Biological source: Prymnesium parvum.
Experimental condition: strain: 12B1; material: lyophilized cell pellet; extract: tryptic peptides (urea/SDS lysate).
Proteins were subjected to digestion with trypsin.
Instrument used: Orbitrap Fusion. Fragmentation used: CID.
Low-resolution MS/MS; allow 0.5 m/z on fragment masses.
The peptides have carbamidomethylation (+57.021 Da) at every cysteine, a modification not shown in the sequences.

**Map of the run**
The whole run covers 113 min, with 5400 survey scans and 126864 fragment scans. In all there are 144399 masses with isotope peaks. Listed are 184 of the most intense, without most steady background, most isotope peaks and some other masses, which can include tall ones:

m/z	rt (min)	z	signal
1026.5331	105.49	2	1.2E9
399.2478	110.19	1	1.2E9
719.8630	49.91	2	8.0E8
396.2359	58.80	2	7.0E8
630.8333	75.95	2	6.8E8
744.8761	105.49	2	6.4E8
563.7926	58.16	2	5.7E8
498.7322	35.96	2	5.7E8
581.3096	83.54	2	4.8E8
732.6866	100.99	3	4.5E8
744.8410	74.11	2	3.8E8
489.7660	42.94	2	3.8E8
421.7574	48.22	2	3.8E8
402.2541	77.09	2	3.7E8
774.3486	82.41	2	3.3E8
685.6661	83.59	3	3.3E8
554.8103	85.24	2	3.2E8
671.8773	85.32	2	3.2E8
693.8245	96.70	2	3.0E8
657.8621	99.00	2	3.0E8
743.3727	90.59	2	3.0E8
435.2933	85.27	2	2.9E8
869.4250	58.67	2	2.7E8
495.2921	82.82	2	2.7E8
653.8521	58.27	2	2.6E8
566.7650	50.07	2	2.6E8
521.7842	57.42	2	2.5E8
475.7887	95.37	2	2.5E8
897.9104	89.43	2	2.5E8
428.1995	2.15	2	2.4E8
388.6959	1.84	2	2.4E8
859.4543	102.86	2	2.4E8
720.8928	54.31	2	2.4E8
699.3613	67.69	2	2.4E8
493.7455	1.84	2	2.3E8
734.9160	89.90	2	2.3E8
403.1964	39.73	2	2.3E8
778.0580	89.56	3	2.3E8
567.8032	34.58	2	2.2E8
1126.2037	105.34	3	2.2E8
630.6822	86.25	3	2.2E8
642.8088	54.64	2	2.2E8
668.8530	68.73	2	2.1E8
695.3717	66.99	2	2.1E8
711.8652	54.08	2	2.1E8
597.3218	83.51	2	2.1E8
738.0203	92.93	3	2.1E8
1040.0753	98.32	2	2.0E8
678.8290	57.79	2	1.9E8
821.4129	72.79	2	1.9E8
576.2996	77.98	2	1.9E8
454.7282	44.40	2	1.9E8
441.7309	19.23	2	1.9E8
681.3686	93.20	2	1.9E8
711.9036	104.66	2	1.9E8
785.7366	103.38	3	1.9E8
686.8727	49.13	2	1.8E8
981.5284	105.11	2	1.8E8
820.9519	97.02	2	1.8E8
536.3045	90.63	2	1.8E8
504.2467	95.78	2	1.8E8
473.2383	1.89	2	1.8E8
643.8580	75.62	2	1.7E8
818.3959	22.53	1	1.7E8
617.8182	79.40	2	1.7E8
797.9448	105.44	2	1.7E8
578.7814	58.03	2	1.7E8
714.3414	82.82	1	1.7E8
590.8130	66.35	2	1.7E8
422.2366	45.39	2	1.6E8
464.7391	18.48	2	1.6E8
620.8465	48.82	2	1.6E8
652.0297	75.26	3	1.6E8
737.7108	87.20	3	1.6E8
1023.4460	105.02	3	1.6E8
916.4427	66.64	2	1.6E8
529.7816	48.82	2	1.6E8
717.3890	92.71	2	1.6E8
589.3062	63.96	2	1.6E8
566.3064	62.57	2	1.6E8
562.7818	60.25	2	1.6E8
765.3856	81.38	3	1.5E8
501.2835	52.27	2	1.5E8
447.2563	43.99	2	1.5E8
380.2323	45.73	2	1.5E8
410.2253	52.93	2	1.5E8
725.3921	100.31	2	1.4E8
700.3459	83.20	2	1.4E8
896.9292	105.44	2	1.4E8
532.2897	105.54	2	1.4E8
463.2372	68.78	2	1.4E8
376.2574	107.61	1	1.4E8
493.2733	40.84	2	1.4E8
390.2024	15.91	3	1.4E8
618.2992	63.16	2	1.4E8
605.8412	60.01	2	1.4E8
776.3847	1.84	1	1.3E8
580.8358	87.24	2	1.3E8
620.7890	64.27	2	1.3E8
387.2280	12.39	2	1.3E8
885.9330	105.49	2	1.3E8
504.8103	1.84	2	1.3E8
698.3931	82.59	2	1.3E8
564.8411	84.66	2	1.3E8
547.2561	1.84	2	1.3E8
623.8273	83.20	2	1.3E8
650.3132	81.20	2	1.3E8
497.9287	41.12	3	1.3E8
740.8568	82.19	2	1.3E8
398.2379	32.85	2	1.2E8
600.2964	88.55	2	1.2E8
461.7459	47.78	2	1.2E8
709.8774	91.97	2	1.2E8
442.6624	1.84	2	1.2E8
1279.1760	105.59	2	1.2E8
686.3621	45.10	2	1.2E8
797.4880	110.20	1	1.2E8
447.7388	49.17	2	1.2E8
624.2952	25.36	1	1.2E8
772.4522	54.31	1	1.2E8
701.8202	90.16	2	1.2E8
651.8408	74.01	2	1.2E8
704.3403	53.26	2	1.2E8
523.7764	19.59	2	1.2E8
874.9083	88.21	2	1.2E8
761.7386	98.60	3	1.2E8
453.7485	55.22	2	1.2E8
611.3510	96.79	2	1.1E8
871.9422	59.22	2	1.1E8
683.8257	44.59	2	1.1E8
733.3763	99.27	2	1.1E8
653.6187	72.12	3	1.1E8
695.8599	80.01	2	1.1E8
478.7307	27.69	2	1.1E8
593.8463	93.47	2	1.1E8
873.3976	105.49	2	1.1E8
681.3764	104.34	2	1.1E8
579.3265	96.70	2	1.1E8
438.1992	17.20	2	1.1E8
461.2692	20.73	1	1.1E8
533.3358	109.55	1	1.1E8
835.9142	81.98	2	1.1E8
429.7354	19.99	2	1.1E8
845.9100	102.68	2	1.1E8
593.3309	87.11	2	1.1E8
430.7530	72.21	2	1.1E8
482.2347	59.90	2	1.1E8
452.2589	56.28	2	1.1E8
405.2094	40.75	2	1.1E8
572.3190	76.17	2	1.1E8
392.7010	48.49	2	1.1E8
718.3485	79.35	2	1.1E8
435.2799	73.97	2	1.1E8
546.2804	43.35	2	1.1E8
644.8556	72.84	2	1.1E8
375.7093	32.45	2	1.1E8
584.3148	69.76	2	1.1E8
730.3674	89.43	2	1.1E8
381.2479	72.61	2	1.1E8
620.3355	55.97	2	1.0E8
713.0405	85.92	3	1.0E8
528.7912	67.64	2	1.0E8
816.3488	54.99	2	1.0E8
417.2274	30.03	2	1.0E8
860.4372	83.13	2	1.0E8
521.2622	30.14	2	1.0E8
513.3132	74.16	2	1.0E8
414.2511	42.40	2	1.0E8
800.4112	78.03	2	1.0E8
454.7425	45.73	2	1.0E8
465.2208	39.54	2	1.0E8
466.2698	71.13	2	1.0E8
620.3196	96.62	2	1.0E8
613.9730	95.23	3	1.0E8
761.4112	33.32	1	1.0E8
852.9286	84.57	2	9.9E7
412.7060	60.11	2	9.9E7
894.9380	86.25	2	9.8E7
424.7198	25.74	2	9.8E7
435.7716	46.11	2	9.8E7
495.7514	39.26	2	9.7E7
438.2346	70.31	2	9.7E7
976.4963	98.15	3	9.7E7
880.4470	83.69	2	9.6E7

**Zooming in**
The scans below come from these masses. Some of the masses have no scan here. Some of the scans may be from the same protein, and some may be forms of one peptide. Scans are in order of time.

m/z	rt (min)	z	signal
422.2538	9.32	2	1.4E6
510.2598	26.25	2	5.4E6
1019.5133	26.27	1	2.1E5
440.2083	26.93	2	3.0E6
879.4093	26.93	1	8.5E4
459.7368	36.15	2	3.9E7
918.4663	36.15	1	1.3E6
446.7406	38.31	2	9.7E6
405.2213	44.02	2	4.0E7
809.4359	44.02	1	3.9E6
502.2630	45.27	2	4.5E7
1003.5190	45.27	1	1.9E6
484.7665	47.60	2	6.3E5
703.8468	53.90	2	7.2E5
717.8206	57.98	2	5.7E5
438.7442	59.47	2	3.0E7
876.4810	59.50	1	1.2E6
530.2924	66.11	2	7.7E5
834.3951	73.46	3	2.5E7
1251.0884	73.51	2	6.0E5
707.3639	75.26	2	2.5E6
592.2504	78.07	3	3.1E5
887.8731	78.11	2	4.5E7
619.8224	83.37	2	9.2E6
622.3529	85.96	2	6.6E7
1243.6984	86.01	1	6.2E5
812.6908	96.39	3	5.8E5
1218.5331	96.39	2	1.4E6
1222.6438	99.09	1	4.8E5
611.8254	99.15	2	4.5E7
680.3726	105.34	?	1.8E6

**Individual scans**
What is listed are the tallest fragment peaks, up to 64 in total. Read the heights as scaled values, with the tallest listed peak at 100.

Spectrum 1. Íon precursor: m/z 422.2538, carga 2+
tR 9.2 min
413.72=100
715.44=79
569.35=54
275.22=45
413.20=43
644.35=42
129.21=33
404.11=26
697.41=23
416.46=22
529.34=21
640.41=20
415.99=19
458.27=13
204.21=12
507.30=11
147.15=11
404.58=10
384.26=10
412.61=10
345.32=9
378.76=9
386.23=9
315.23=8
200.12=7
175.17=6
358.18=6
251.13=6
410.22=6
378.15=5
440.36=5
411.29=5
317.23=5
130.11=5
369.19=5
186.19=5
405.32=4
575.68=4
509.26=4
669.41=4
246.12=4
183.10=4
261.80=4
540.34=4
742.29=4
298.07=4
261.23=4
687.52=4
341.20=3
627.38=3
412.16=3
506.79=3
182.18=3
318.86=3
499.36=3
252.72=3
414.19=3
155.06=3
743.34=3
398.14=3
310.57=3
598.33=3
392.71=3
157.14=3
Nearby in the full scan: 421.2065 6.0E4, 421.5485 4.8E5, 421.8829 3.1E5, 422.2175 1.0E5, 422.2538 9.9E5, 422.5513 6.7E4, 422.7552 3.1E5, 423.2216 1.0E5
Fragment assignments:
y1 +R 175.17
y2 +A 246.12
y3 +V 345.32
y4 +I 458.27
y5 +A 529.34
y6 +D 644.35
y7 +A 715.44
b2 +KA 200.12
b3 +D 315.23
b4 +A 386.23
b5 +I 499.36
b6 +V 598.33
b7 +A 669.41
y1-H2O 157.14
y4-H2O 440.36
y6-NH3 627.38
y7-H2O 697.41
b2-H2O 182.18
b2-NH3 183.10
b3-NH3 298.07
b4-NH3 369.19
parent-H2O++ 413.72
Putative peptide: KADAIVAR, 99%

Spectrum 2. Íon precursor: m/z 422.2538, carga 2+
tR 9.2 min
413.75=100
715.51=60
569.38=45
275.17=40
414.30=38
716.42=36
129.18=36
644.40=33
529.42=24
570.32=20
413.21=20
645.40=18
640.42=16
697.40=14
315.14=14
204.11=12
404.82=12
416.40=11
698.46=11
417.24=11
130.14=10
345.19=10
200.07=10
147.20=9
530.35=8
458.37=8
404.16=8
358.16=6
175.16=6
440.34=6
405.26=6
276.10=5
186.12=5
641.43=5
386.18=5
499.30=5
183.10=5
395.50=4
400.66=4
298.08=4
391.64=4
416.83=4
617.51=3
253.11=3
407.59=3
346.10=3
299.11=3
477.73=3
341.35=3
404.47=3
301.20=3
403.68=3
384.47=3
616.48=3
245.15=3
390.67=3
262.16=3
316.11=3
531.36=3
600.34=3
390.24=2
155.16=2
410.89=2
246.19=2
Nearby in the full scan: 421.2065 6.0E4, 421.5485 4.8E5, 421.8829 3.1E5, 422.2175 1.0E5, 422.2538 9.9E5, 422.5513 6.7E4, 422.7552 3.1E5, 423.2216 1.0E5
Same precursor as scan 1 and at about the same time. Shared peaks include that scan's b5, y1, y2, y3, y4, y5, y6 and y7.
Fragment assignments:
y1 +R 175.16
y2 +A 246.19
y3 +V 345.19
y4 +I 458.37
y5 +A 529.42
y6 +D 644.40
y7 +A 715.51
b2 +KA 200.07
b3 +D 315.14
b4 +A 386.18
b5 +I 499.30
y4-H2O 440.34
y7-H2O 697.40
b2-NH3 183.10
b3-NH3 298.08
parent-H2O++ 413.21
y5 iso1 530.35
y7 iso1 716.42
Putative peptide: KADAIVAR, 99%

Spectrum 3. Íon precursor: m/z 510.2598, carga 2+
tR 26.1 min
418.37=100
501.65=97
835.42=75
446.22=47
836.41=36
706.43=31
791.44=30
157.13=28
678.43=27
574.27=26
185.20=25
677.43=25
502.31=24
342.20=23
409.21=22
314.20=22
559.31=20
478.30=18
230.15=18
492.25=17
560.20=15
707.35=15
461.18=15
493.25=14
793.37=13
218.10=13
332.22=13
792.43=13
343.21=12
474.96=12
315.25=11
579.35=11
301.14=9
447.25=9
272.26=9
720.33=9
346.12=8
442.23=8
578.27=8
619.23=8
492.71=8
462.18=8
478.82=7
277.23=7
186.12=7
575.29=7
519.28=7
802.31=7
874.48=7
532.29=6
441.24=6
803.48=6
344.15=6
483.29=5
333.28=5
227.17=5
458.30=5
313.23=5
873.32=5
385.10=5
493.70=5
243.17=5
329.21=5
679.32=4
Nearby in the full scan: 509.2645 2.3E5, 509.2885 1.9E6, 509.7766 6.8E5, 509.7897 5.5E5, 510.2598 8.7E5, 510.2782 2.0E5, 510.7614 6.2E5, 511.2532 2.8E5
Fragment assignments:
y2 +AK 218.10
y3 +N 332.22
y4 +N 446.22
y5 +L 559.31
y6 +M[Oxidation] 706.43
y7 +E 835.42
y7++ 418.37
y8++ +I 474.96
b2 +AI 185.20
b3 +E 314.20
b4 +M[Oxidation] 461.18
b5 +L 574.27
b7 +NN 802.31
b8 +A 873.32
a2 157.13
parent-H2O++ 501.65
y4 iso1 447.25
b5 iso1 575.29
y6 iso1 707.35
y7 iso1 836.41
Putative peptide: AIEM[Oxidation]LNNAK, 99%

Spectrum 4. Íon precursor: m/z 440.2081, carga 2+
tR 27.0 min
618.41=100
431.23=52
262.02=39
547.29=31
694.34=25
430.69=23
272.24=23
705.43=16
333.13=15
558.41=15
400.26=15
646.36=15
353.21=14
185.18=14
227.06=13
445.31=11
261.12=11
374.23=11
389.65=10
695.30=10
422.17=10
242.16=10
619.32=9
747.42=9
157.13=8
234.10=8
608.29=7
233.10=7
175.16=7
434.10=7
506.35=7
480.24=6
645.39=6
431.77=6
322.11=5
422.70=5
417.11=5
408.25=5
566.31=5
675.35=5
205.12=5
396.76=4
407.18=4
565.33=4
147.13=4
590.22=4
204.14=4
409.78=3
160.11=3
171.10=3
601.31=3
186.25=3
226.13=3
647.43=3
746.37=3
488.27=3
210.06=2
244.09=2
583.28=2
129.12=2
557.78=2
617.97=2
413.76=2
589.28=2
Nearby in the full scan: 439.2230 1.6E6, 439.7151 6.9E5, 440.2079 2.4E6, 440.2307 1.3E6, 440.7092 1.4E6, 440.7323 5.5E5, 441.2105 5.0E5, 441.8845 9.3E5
Fragment assignments:
y1 +R 175.16
y2 +P 272.24
y3 +Q 400.26
y4 +F 547.29
y5 +A 618.41
y6++ +C 389.65
b2 +TC 262.02
b3 +A 333.13
b4 +F 480.24
b5 +Q 608.29
b6 +P 705.43
y1-H2O 157.13
y5-NH3 601.31
b2-H2O 244.09
b5-H2O 590.22
a2 234.10
parent-H2O++ 431.23
y5 iso1 619.32
Putative peptide: TCAFQPR, 99%

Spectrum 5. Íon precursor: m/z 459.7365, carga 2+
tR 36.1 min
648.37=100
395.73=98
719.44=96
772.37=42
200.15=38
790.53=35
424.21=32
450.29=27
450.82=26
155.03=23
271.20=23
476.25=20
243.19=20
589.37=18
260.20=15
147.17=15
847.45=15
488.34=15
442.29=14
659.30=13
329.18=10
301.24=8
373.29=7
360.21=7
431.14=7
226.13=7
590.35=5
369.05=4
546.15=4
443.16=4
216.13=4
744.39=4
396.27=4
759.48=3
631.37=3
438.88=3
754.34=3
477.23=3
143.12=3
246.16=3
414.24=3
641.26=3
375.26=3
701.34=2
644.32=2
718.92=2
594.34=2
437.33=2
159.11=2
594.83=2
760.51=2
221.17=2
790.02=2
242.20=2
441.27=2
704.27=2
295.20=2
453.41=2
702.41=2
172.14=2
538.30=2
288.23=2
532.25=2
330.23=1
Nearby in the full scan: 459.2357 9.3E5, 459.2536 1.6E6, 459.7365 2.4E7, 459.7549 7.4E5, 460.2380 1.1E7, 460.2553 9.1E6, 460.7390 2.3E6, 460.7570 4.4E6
Fragment assignments:
y1 +K 147.17
y2 +I 260.20
y3 +I 373.29
y4 +D 488.34
y5 +C 648.37
y6 +A 719.44
y6++ 360.21
y7 +A 790.53
y7++ 395.73
y8 +G 847.45
y8++ 424.21
b3 +AGA 200.15
b4 +A 271.20
b5 +C 431.14
b6 +D 546.15
b7 +I 659.30
b8 +I 772.37
y6-H2O 701.34
b7-H2O 641.26
b8-H2O 754.34
a3 172.14
a8 744.39
y2-NH3 or a4 243.19
parent-H2O++ 450.82
Putative peptide: AGAACDIIK, 99%

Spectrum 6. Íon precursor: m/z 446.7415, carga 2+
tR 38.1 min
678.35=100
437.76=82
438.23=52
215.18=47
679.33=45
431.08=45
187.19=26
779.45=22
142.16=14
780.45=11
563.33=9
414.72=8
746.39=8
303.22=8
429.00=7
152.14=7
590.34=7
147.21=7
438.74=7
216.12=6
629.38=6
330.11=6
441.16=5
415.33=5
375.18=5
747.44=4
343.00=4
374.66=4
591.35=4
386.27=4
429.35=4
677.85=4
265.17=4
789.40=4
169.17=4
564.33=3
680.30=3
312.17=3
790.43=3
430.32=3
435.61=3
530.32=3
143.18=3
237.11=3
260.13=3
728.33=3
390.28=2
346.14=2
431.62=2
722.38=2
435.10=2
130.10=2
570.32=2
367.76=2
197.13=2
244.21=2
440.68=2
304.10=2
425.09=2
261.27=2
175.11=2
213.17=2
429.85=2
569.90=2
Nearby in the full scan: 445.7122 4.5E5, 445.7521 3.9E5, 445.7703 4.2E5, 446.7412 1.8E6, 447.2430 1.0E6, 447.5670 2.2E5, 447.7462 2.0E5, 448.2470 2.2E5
Fragment assignments:
y1 +K 147.21
y3 +GV 303.22
y5 +LM[Oxidation] 563.33
y6 +D 678.35
y7 +T 779.45
b2 +LT 215.18
b3 +D 330.11
b5 +LM[Oxidation] 590.34
b7 +GV 746.39
y1-NH3 130.10
b2-H2O 197.13
b3-H2O 312.17
b6-H2O 629.38
b7-H2O 728.33
a2 187.19
parent-H2O++ 437.76
y5 iso1 564.33
y6 iso1 679.33
b7 iso1 747.44
y7 iso1 780.45
Putative peptide: LTDLM[Oxidation]GVK, 99%

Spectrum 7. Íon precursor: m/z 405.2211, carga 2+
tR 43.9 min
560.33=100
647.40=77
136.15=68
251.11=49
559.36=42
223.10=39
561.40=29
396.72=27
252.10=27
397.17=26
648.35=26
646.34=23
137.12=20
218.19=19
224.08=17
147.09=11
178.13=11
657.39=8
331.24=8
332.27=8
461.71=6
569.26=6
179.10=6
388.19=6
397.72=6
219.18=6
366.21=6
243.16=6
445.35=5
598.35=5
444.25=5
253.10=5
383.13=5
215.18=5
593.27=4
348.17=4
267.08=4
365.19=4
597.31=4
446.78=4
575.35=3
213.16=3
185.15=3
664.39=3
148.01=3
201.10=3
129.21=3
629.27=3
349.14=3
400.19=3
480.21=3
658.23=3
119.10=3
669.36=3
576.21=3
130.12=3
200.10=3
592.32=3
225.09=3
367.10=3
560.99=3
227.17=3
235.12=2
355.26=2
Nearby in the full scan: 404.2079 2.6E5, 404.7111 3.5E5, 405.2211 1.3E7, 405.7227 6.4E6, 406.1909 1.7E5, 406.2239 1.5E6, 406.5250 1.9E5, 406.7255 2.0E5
Fragment assignments:
y1 +K 147.09
y2 +A 218.19
y3 +L 331.24
y4 +L 444.25
y5 +D 559.36
y6 +S 646.34
b2 +YS 251.11
b3 +D 366.21
b5 +LL 592.32
y2-H2O 200.10
y2-NH3 201.10
b3-H2O 348.17
a2 223.10
parent-NH3++ 397.17
Putative peptide: YSDLLAK, 99%

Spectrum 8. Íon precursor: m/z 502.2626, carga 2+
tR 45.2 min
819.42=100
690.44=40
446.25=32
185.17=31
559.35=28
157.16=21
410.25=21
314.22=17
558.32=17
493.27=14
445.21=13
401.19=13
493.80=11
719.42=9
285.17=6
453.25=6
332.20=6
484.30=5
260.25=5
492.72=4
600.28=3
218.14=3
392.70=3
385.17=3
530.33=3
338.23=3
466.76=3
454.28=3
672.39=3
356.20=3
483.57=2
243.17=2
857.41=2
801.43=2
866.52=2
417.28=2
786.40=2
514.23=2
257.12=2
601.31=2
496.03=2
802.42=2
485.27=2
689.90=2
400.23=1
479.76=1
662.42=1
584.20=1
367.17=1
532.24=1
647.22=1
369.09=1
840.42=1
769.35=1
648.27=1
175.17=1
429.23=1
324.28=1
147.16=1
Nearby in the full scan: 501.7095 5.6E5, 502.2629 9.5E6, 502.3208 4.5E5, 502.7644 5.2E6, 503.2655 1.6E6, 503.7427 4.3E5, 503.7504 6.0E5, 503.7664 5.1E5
Relative to scan 3, the neutral mass is about 15.99 Da lighter. Shared peaks include that scan's b2, b3, y2, y3, y4 and y5. Moved by the same mass: that scan's b4 to 445.21, b5 to 558.32, b7 to 786.40, b8 to 857.41, y6 to 690.44.
Fragment assignments:
y1 +K 147.16
y2 +A 218.14
y3 +N 332.20
y4 +N 446.25
y5 +L 559.35
y6 +M 690.44
y7 +E 819.42
y7++ 410.25
y8++ +I 466.76
b2 +AI 185.17
b3 +E 314.22
b4 +M 445.21
b5 +L 558.32
b6 +N 672.39
b7 +N 786.40
b8 +A 857.41
y7-H2O 801.43
y7-H2O++ 401.19
a2 157.16
a4 417.28
a5 530.33
parent-H2O++ 493.27
Putative peptide: AIEMLNNAK, 99%

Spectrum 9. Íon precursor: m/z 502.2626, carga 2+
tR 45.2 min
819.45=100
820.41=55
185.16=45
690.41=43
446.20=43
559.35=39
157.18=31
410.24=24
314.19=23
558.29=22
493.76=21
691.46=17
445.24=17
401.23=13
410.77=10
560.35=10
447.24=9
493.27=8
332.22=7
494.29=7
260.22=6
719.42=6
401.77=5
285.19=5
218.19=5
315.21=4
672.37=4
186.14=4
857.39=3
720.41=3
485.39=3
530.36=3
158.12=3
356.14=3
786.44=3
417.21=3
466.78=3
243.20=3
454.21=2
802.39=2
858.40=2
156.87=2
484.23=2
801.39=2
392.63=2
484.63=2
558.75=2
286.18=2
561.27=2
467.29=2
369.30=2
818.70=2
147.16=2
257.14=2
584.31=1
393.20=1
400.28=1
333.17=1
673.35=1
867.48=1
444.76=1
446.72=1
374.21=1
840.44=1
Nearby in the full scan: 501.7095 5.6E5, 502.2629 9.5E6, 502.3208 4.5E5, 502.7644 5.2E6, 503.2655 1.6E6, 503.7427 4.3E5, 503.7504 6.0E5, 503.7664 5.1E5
The same precursor as scan 8 and at about the same time. The peaks in common include scan 8's y2, y3, y4, y5, y6, y7, y7++ and y8++.
Fragment assignments:
y1 +K 147.16
y2 +A 218.19
y3 +N 332.22
y4 +N 446.20
y5 +L 559.35
y6 +M 690.41
y7 +E 819.45
y7++ 410.24
y8++ +I 466.78
b2 +AI 185.16
b3 +E 314.19
b4 +M 445.24
b5 +L 558.29
b6 +N 672.37
b7 +N 786.44
b8 +A 857.39
y7-NH3 802.39
y7-H2O++ 401.23
a2 157.18
a4 417.21
a5 530.36
parent-H2O++ 493.27
y5 iso1 560.35
y6 iso1 691.46
y7 iso1 820.41
Putative peptide: AIEMLNNAK, 99%

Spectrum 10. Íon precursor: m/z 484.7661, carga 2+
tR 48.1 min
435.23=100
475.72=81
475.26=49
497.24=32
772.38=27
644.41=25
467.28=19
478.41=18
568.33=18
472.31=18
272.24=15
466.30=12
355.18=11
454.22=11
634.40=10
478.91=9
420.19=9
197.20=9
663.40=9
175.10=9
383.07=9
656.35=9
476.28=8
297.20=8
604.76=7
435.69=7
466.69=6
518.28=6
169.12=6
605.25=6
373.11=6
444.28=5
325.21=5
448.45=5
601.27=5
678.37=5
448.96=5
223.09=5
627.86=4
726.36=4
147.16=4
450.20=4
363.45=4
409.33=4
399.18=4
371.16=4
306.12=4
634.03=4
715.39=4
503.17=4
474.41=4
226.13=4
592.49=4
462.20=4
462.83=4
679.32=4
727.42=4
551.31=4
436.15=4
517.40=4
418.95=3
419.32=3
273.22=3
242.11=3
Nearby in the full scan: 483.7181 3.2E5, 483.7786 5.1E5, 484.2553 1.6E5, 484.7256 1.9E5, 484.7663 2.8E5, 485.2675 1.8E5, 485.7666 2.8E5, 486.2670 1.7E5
Fragment assignments:
y1 +R 175.10
y2 +P 272.24
y4 +PQ 497.24
y5 +F 644.41
y6 +A 715.39
y7 +G 772.38
y8++ +P 435.23
b2 +VP 197.20
b4 +GA 325.21
b5 +F 472.31
b5-H2O 454.22
b6-H2O 551.31
a2 169.12
a3 226.13
a4 297.20
a5 444.28
parent-H2O++ 475.72
Putative peptide: VPGAFPQPR, 99%

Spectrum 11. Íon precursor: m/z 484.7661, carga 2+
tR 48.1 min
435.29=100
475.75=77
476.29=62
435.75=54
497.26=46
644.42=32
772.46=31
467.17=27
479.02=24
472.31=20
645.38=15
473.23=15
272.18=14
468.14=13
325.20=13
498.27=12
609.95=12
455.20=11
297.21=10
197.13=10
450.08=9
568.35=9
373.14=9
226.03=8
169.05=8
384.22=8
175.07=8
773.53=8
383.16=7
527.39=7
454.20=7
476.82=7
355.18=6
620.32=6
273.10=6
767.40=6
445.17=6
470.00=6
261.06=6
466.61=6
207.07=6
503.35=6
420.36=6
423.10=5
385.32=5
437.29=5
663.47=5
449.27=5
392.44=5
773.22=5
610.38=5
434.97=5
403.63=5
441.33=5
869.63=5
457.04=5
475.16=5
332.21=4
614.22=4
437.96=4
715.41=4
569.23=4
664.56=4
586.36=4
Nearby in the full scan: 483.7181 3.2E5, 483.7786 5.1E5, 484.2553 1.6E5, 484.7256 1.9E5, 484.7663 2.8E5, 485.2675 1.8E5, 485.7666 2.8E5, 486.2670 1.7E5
The same precursor as scan 10 and at about the same time. The peaks in common include that scan's b5, y1, y2, y4, y5, y6, y7 and y8++.
Fragment assignments:
y1 +R 175.07
y2 +P 272.18
y4 +PQ 497.26
y5 +F 644.42
y6 +A 715.41
y7 +G 772.46
y8++ +P 435.29
b2 +VP 197.13
b4 +GA 325.20
b5 +F 472.31
b5-H2O 454.20
a2 169.05
a3 226.03
a4 297.21
parent-H2O++ 475.75
y4 iso1 498.27
y5 iso1 645.38
Putative peptide: VPGAFPQPR, 99%

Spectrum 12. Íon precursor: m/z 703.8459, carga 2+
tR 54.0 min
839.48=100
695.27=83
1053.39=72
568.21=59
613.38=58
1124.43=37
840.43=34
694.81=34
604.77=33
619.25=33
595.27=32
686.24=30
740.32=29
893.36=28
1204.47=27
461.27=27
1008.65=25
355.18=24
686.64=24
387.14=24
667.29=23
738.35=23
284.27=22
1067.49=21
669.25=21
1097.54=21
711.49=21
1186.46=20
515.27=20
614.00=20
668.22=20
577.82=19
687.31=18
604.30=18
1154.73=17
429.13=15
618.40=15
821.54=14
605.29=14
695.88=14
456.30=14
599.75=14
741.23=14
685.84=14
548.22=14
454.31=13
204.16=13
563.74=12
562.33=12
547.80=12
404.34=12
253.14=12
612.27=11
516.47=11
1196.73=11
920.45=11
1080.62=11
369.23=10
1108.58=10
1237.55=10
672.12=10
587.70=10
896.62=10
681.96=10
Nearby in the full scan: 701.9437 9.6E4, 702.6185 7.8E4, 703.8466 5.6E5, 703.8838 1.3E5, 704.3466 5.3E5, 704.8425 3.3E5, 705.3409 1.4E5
Fragment assignments:
y2 +AY 253.14
y4 +NS 454.31
y6 +GG 568.21
y7 +V 667.29
y8 +A 738.35
b3 +KPE 355.18
b7 669.25
b8 +A 740.32
b9 +V 839.48
b10 +G 896.62
b12 +GN 1067.49
b14++ +SA 613.38
y10-H2O 920.45
parent-H2O++ 695.27
b8 iso1 741.23
b9 iso1 840.43
Putative peptide: KPEGGLSAVGGNSAY, 99%

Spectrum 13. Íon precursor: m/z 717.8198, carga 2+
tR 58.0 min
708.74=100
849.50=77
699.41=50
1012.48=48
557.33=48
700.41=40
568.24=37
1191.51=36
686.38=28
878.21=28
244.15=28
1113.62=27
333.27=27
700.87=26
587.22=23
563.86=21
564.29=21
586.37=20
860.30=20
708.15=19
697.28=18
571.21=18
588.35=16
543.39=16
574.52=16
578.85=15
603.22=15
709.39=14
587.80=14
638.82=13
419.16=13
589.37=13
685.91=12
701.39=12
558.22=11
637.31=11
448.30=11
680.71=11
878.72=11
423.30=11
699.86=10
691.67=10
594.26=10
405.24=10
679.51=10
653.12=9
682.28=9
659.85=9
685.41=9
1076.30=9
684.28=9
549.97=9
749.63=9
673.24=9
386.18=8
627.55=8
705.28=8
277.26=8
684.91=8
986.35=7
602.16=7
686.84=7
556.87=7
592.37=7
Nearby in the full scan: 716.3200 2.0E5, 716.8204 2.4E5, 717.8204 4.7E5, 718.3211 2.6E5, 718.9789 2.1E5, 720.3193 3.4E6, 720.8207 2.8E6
Fragment assignments:
y2 +PK 244.15
y5 +PTD 557.33
y6 +E 686.38
y7 +Y 849.50
y8 +Y 1012.48
y9 +T 1113.62
y10++ +Y 638.82
b4 423.30
b5 +Y 586.37
b10 1191.51
b4-H2O 405.24
b5-H2O 568.24
b7-H2O 860.30
parent-H2O++ 708.74
y5 iso1 558.22
Putative peptide: SAYTYYEPTDPK, 99%

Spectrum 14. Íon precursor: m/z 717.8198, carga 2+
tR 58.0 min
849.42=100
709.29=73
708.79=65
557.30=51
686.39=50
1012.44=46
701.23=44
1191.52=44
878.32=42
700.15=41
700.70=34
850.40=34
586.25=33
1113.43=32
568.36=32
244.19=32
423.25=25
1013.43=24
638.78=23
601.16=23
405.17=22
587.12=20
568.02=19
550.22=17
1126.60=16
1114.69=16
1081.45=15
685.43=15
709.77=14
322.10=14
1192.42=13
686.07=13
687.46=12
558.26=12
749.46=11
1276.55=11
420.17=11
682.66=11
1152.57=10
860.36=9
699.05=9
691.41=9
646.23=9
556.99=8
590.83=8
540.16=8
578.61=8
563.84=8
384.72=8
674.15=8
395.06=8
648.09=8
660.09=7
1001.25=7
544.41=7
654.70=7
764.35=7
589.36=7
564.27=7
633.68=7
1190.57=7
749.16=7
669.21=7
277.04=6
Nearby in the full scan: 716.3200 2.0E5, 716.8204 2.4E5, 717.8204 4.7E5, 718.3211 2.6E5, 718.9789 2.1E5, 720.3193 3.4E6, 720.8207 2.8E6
Same precursor as scan 13 and at about the same time. Shared peaks include scan 13's b10, y2, y5, y6, y7, y8, y9 and y10++.
Fragment assignments:
y2 +PK 244.19
y5 +PTD 557.30
y6 +E 686.39
y7 +Y 849.42
y8 +Y 1012.44
y9 +T 1113.43
y10 +Y 1276.55
y10++ 638.78
b3 +SAY 322.10
b4 +T 423.25
b5 +Y 586.25
b6 +Y 749.46
b7 +E 878.32
b10 +PTD 1191.52
y6-NH3 669.21
b4-H2O 405.17
b7-H2O 860.36
a4 395.06
parent-H2O++ 709.29
y6 iso1 687.46
y7 iso1 850.40
y8 iso1 1013.43
b10 iso1 1192.42
Putative peptide: SAYTYYEPTDPK, 99%

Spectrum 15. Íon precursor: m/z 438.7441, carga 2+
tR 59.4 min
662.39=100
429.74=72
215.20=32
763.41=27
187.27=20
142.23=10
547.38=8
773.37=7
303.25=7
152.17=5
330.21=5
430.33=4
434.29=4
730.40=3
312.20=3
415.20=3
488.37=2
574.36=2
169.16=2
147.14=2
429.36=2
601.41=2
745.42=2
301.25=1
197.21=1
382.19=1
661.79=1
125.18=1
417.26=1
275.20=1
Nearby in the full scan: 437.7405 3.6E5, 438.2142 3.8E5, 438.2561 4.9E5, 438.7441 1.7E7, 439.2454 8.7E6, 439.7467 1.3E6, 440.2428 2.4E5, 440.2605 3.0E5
Against scan 6, this peptide measures about 15.99 Da lighter. Shared peaks include that scan's b2, b3, y1 and y3. Moved by the same mass: scan 6's b5 to 574.36, b7 to 730.40, y5 to 547.38, y6 to 662.39, y7 to 763.41.
Fragment assignments:
y1 +K 147.14
y3 +GV 303.25
y4 +M 434.29
y5 +L 547.38
y6 +D 662.39
y7 +T 763.41
b2 +LT 215.20
b3 +D 330.21
b5 +LM 574.36
b7 +GV 730.40
y7-H2O 745.42
b2-H2O 197.21
b3-H2O 312.20
a2 187.27
a4 415.20
parent-H2O++ 429.74
Putative peptide: LTDLMGVK, 99%

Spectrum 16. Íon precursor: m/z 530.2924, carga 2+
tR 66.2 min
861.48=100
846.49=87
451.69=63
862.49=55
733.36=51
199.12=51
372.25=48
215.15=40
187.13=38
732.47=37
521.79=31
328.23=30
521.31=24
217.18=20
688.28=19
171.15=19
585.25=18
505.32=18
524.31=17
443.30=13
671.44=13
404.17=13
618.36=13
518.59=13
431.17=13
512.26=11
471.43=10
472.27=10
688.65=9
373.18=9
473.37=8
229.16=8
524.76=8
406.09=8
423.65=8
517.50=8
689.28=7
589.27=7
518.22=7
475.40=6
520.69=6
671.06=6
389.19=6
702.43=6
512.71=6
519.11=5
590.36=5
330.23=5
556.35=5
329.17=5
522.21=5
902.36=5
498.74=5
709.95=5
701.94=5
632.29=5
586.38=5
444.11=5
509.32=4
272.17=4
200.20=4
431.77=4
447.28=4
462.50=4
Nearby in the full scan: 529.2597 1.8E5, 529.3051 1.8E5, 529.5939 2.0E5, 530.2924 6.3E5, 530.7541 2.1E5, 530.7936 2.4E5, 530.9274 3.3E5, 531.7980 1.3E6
Fragment assignments:
y4 372.25
y5 +V 471.43
y6 +N 585.25
y7 +F 732.47
y8 +E 861.48
y8++ 431.17
b2 +VV 199.12
b3 +E 328.23
b4 +F 475.40
b5 +N 589.27
b6 +V 688.28
b6-NH3 671.44
a2 171.15
a4 447.28
parent-H2O++ 521.31
y4 iso1 373.18
y6 iso1 586.38
y8 iso1 862.49
Putative peptide: VVEFNVPGAK, 99%

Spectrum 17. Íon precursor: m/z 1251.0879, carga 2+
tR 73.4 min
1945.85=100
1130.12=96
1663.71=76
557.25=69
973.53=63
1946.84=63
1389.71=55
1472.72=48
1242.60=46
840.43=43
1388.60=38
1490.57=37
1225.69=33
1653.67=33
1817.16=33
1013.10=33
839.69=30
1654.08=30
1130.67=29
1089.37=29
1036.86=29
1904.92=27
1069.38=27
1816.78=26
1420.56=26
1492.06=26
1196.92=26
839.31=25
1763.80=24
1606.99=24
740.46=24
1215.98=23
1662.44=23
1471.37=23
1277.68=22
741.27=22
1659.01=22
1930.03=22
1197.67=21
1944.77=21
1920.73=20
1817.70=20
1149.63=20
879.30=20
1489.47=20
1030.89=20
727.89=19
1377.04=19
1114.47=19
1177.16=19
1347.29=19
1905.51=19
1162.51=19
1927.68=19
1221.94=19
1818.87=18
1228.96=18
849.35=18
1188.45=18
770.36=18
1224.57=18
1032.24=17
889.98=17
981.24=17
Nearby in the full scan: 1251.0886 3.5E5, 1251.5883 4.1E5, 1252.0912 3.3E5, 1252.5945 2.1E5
Compared with scan 14, the neutral mass is about 1066.54 Da heavier. Recurring here: that scan's y5 and y7. Moved by the same mass: that scan's b3 to 1388.60 (b15 here), b7 to 1944.77 (b19 here).
Fragment assignments:
y5 557.25
y7 +YE 849.35
b8 740.46
b9 +V 839.69
b14 1225.69
b15 +Y 1388.60
b19 1944.77
b10-NH3 879.30
b16-NH3 1472.72
Putative peptide: KPEGGLSAVGGNSAYTYYEPTDPK, 90%

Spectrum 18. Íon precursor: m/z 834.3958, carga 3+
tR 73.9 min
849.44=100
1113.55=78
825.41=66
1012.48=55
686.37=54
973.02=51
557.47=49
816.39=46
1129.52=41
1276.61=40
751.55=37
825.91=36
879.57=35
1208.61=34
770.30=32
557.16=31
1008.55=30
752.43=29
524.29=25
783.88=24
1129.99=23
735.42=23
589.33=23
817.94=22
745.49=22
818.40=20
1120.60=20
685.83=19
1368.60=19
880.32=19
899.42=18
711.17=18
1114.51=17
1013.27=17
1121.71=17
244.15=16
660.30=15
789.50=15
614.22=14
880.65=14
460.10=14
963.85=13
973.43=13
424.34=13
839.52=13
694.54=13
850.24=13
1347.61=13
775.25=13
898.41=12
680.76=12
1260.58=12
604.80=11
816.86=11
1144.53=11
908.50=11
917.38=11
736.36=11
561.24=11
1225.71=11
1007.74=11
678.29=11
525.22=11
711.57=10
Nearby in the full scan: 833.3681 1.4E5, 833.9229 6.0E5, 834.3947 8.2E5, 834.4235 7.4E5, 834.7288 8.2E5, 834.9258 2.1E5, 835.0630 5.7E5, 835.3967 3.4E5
Same neutral mass as scan 17, in a different charge state and at about the same time. Shared peaks include scan 17's b9, b14 and y7.
Fragment assignments:
y2 +PK 244.15
y6 686.37
y7 +Y 849.44
y8 +Y 1012.48
y9 +T 1113.55
y10 +Y 1276.61
y11 +A 1347.61
y13++ +NS 775.25
y17++ 917.38
b9 839.52
b14 1225.71
b16++ +YT 745.49
b19++ +YYE 973.02
b22++ +PTD 1129.52
b15-H2O++ 685.83
b17-H2O++ 817.94
b18-H2O++ 899.42
b22-H2O++ 1120.60
y5 or y9++ 557.16
y7 iso1 850.24
y9 iso1 1114.51
Putative peptide: KPEGGLSAVGGNSAYTYYEPTDPK, 99%

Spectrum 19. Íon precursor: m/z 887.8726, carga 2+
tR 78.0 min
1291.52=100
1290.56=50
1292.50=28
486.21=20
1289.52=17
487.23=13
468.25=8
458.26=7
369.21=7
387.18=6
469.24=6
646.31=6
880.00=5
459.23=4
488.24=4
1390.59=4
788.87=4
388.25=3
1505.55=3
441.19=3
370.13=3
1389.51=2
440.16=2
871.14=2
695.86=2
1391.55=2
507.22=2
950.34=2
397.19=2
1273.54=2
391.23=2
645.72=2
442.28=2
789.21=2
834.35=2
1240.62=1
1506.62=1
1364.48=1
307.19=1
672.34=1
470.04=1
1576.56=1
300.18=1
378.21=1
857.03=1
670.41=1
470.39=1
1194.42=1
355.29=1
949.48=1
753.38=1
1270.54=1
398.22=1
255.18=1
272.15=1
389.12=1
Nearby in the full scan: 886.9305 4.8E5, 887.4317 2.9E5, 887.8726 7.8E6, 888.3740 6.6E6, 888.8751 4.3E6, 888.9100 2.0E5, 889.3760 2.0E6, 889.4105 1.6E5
Fragment assignments:
y4 507.22
y10 1289.52
b4 387.18
b5 +V 486.21
b4-H2O 369.21
b5-H2O 468.25
a5 458.26
Putative peptide: SLADVPDEDYYEACK, 90%

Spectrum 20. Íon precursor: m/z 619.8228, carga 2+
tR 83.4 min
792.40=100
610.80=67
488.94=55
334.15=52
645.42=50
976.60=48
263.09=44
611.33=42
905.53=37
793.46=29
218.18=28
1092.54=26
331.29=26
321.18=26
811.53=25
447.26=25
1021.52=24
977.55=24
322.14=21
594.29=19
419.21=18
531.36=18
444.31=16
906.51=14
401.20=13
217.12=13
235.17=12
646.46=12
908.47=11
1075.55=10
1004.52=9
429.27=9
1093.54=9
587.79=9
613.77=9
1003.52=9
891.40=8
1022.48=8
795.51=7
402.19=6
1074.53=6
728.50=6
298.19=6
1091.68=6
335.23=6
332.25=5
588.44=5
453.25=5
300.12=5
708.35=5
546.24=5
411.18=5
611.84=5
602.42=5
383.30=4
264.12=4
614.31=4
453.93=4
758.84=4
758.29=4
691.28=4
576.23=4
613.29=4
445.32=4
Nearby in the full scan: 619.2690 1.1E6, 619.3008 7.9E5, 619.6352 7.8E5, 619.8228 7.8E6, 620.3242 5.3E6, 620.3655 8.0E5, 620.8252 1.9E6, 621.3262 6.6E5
Fragment assignments:
y2 +AK 218.18
y3 +L 331.29
y4 +L 444.31
y5 +S 531.36
y6 +N 645.42
y7 +M[Oxidation] 792.40
y8 +L 905.53
y8++ 453.25
y9 +A 976.60
y9++ 488.94
y10 +D 1091.68
y10++ 546.24
b2 +FD 263.09
b3 +A 334.15
b4 +L 447.26
b5 +M[Oxidation] 594.29
b6 +N 708.35
b8 +SL 908.47
b9 +L 1021.52
b10 +A 1092.54
b4-H2O 429.27
b5-H2O 576.23
b6-NH3 691.28
b8-NH3 891.40
b9-H2O 1003.52
b9-NH3 1004.52
b10-NH3 1075.55
a2 235.17
a4 419.21
parent-H2O++ 610.80
y4 iso1 445.32
y6 iso1 646.46
y7 iso1 793.46
y8 iso1 906.51
y9 iso1 977.55
b9 iso1 1022.48
b10 iso1 1093.54
Putative peptide: FDALM[Oxidation]NSLLAK, 99%

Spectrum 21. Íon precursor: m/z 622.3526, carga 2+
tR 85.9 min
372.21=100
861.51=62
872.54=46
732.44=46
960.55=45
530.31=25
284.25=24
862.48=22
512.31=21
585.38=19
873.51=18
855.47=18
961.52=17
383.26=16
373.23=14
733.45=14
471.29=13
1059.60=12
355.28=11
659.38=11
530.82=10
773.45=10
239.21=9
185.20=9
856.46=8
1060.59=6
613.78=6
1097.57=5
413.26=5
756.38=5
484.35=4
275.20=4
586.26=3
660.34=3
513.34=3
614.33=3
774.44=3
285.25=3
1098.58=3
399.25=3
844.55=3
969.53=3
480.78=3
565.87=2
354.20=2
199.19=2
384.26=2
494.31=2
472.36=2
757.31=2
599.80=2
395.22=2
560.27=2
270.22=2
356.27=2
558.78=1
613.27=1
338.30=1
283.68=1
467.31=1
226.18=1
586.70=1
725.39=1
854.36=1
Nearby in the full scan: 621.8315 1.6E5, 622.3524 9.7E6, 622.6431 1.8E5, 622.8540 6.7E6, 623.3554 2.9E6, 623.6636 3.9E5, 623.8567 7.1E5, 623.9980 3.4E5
Relative to scan 16, this peptide measures about 184.12 Da heavier. Shared peaks include that scan's y4, y5, y6, y7 and y8. Moved by the same mass: that scan's b2 to 383.26 (b4 here), b3 to 512.31 (b5 here), b4 to 659.38 (b6 here), b5 to 773.45 (b7 here), b6 to 872.54 (b8 here).
Fragment assignments:
y3 +GAK 275.20
y4 +P 372.21
y5 +V 471.29
y6 +N 585.38
y7 +F 732.44
y8 +E 861.51
y9 +V 960.55
y9++ 480.78
y10 +V 1059.60
y10++ 530.31
y11++ +A 565.87
b2 +LA 185.20
b3 +V 284.25
b4 +V 383.26
b5 +E 512.31
b6 +F 659.38
b7 +N 773.45
b8 +V 872.54
b9 +P 969.53
b11 +GA 1097.57
y4-H2O 354.20
b5-H2O 494.31
b7-NH3 756.38
b8-NH3 855.47
a5 484.35
a4 or y4-NH3 355.28
y4 iso1 373.23
b4 iso1 384.26
y5 iso1 472.36
b5 iso1 513.34
y6 iso1 586.26
b6 iso1 660.34
y7 iso1 733.45
b7-NH3 iso1 757.31
b7 iso1 774.44
b8-NH3 iso1 856.46
y8 iso1 862.48
b8 iso1 873.51
y9 iso1 961.52
y10 iso1 1060.59
b11 iso1 1098.58
Putative peptide: LAVVEFNVPGAK, 99%

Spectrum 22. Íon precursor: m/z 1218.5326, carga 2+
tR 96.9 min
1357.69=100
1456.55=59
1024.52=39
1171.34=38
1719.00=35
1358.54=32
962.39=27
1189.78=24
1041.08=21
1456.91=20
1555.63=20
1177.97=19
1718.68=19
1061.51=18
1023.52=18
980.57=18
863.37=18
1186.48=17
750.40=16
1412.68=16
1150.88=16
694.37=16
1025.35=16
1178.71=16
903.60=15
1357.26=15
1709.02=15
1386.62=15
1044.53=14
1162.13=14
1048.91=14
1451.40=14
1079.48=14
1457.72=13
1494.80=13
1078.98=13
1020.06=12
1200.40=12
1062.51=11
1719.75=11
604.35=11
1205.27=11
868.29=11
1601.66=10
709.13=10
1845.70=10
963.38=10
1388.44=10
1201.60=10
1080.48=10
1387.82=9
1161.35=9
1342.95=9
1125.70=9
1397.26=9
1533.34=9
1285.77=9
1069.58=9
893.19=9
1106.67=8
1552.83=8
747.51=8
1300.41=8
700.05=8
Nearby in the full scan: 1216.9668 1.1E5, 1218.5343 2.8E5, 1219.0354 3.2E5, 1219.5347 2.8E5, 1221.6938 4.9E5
Fragment assignments:
y7 750.40
y9 +NC 1024.52
y10 +F 1171.34
y11 +E 1300.41
y12 +G 1357.69
y13 +V 1456.55
y14 +V 1555.63
y15 +Y 1719.00
b9 980.57
b10 +V 1079.48
b13 +GEF 1412.68
b8-H2O 863.37
b9-H2O 962.39
b10-H2O 1061.51
b9-H2O iso1 963.38
y9 iso1 1025.35
b10-H2O iso1 1062.51
b10 iso1 1080.48
y12 iso1 1358.54
Putative peptide: TDGVDTEYVVGEFNCSCVGISK, 90%

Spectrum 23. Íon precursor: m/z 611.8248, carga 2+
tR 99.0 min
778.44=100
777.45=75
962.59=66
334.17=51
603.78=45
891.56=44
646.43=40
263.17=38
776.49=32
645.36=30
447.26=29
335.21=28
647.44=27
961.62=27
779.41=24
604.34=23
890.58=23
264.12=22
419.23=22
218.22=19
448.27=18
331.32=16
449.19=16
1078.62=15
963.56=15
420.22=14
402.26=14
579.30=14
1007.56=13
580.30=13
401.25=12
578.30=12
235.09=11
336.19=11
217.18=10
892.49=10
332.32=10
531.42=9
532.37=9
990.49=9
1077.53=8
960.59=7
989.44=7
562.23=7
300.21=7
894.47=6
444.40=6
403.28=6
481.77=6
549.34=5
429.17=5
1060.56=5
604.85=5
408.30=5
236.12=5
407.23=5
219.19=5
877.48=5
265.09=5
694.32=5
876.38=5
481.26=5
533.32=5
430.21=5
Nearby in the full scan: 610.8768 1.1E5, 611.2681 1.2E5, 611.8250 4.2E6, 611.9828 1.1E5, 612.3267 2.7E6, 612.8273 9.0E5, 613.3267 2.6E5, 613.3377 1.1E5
Against scan 20, the neutral mass is about 16.00 Da lighter. Recurring here: scan 20's b2, b3, b4, y2, y3, y4, y5 and y6. Shifted by that mass: that scan's b5 to 578.30, b8 to 892.49, y7 to 776.49, y9 to 960.59.
Fragment assignments:
y2 +AK 218.22
y3 +L 331.32
y4 +L 444.40
y5 +S 531.42
y6 +N 645.36
y7 +M 776.49
y9 +AL 960.59
b2 +FD 263.17
b3 +A 334.17
b4 +L 447.26
b5 +M 578.30
b7 +NS 779.41
b8 +L 892.49
b4-H2O 429.17
a2 235.09
a4 419.23
parent-NH3++ 603.78
Putative peptide: FDALMNSLLAK, 99%

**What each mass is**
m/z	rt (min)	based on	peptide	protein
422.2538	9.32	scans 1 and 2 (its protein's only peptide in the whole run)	KADAIVAR	SAM domain-containing protein (A0AB34JM91) (rests on one peptide)
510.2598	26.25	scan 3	AIEM[Oxidation]LNNAK	DUF6815 domain-containing protein (A0AB34J8L2)
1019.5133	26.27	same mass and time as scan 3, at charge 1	AIEM[Oxidation]LNNAK	DUF6815 domain-containing protein (A0AB34J8L2)
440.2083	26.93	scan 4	TCAFQPR	DUF6815 domain-containing protein (A0AB34J8L2)
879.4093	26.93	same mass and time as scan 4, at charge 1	TCAFQPR	DUF6815 domain-containing protein (A0AB34J8L2)
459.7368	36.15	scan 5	AGAACDIIK	DUF6815 domain-containing protein (A0AB34J8L2)
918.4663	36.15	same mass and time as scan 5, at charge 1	AGAACDIIK	DUF6815 domain-containing protein (A0AB34J8L2)
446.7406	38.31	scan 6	LTDLM[Oxidation]GVK	DUF6815 domain-containing protein (A0AB34J8L2)
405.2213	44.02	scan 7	YSDLLAK	DUF6815 domain-containing protein (A0AB34J8L2)
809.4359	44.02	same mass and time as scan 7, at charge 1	YSDLLAK	DUF6815 domain-containing protein (A0AB34J8L2)
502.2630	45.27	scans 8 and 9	AIEMLNNAK	DUF6815 domain-containing protein (A0AB34J8L2)
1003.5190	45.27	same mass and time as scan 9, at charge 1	AIEMLNNAK	DUF6815 domain-containing protein (A0AB34J8L2)
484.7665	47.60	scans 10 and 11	VPGAFPQPR	Carbonic anhydrase (A0AB34JPN4)
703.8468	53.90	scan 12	KPEGGLSAVGGNSAY	DUF6815 domain-containing protein (A0AB34J8L2)
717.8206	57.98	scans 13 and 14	SAYTYYEPTDPK	DUF6815 domain-containing protein (A0AB34J8L2)
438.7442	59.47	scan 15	LTDLMGVK	DUF6815 domain-containing protein (A0AB34J8L2)
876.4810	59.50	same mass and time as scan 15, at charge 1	LTDLMGVK	DUF6815 domain-containing protein (A0AB34J8L2)
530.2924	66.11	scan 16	VVEFNVPGAK	DUF6815 domain-containing protein (A0AB34J8L2)
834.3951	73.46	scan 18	KPEGGLSAVGGNSAYTYYEPTDPK	DUF6815 domain-containing protein (A0AB34J8L2)
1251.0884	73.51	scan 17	KPEGGLSAVGGNSAYTYYEPTDPK	DUF6815 domain-containing protein (A0AB34J8L2)
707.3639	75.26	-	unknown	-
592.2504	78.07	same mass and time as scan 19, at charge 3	SLADVPDEDYYEACK	DUF6815 domain-containing protein (A0AB34J8L2)
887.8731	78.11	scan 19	SLADVPDEDYYEACK	DUF6815 domain-containing protein (A0AB34J8L2)
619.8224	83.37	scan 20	FDALM[Oxidation]NSLLAK	DUF6815 domain-containing protein (A0AB34J8L2)
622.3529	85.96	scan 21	LAVVEFNVPGAK	DUF6815 domain-containing protein (A0AB34J8L2)
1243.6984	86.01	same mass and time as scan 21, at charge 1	LAVVEFNVPGAK	DUF6815 domain-containing protein (A0AB34J8L2)
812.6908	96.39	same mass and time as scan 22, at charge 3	TDGVDTEYVVGEFNCSCVGISK	DUF6815 domain-containing protein (A0AB34J8L2)
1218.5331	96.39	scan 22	TDGVDTEYVVGEFNCSCVGISK	DUF6815 domain-containing protein (A0AB34J8L2)
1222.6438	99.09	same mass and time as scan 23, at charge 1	FDALMNSLLAK	DUF6815 domain-containing protein (A0AB34J8L2)
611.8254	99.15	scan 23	FDALMNSLLAK	DUF6815 domain-containing protein (A0AB34J8L2)
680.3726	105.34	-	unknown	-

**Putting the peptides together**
- Scans 3, 4, 5, 6, 7, 8, 9, 12, 13, 14, 15, 16, 17, 18, 19, 20, 21, 22 and 23: 13 peptides of DUF6815 domain-containing protein (AB1Y20_002247, A0AB34J8L2). These scans cover residues 80-91, 116-124, 164-174, 223-229, 349-379, 416-437 and 447-478 of its 479 residues.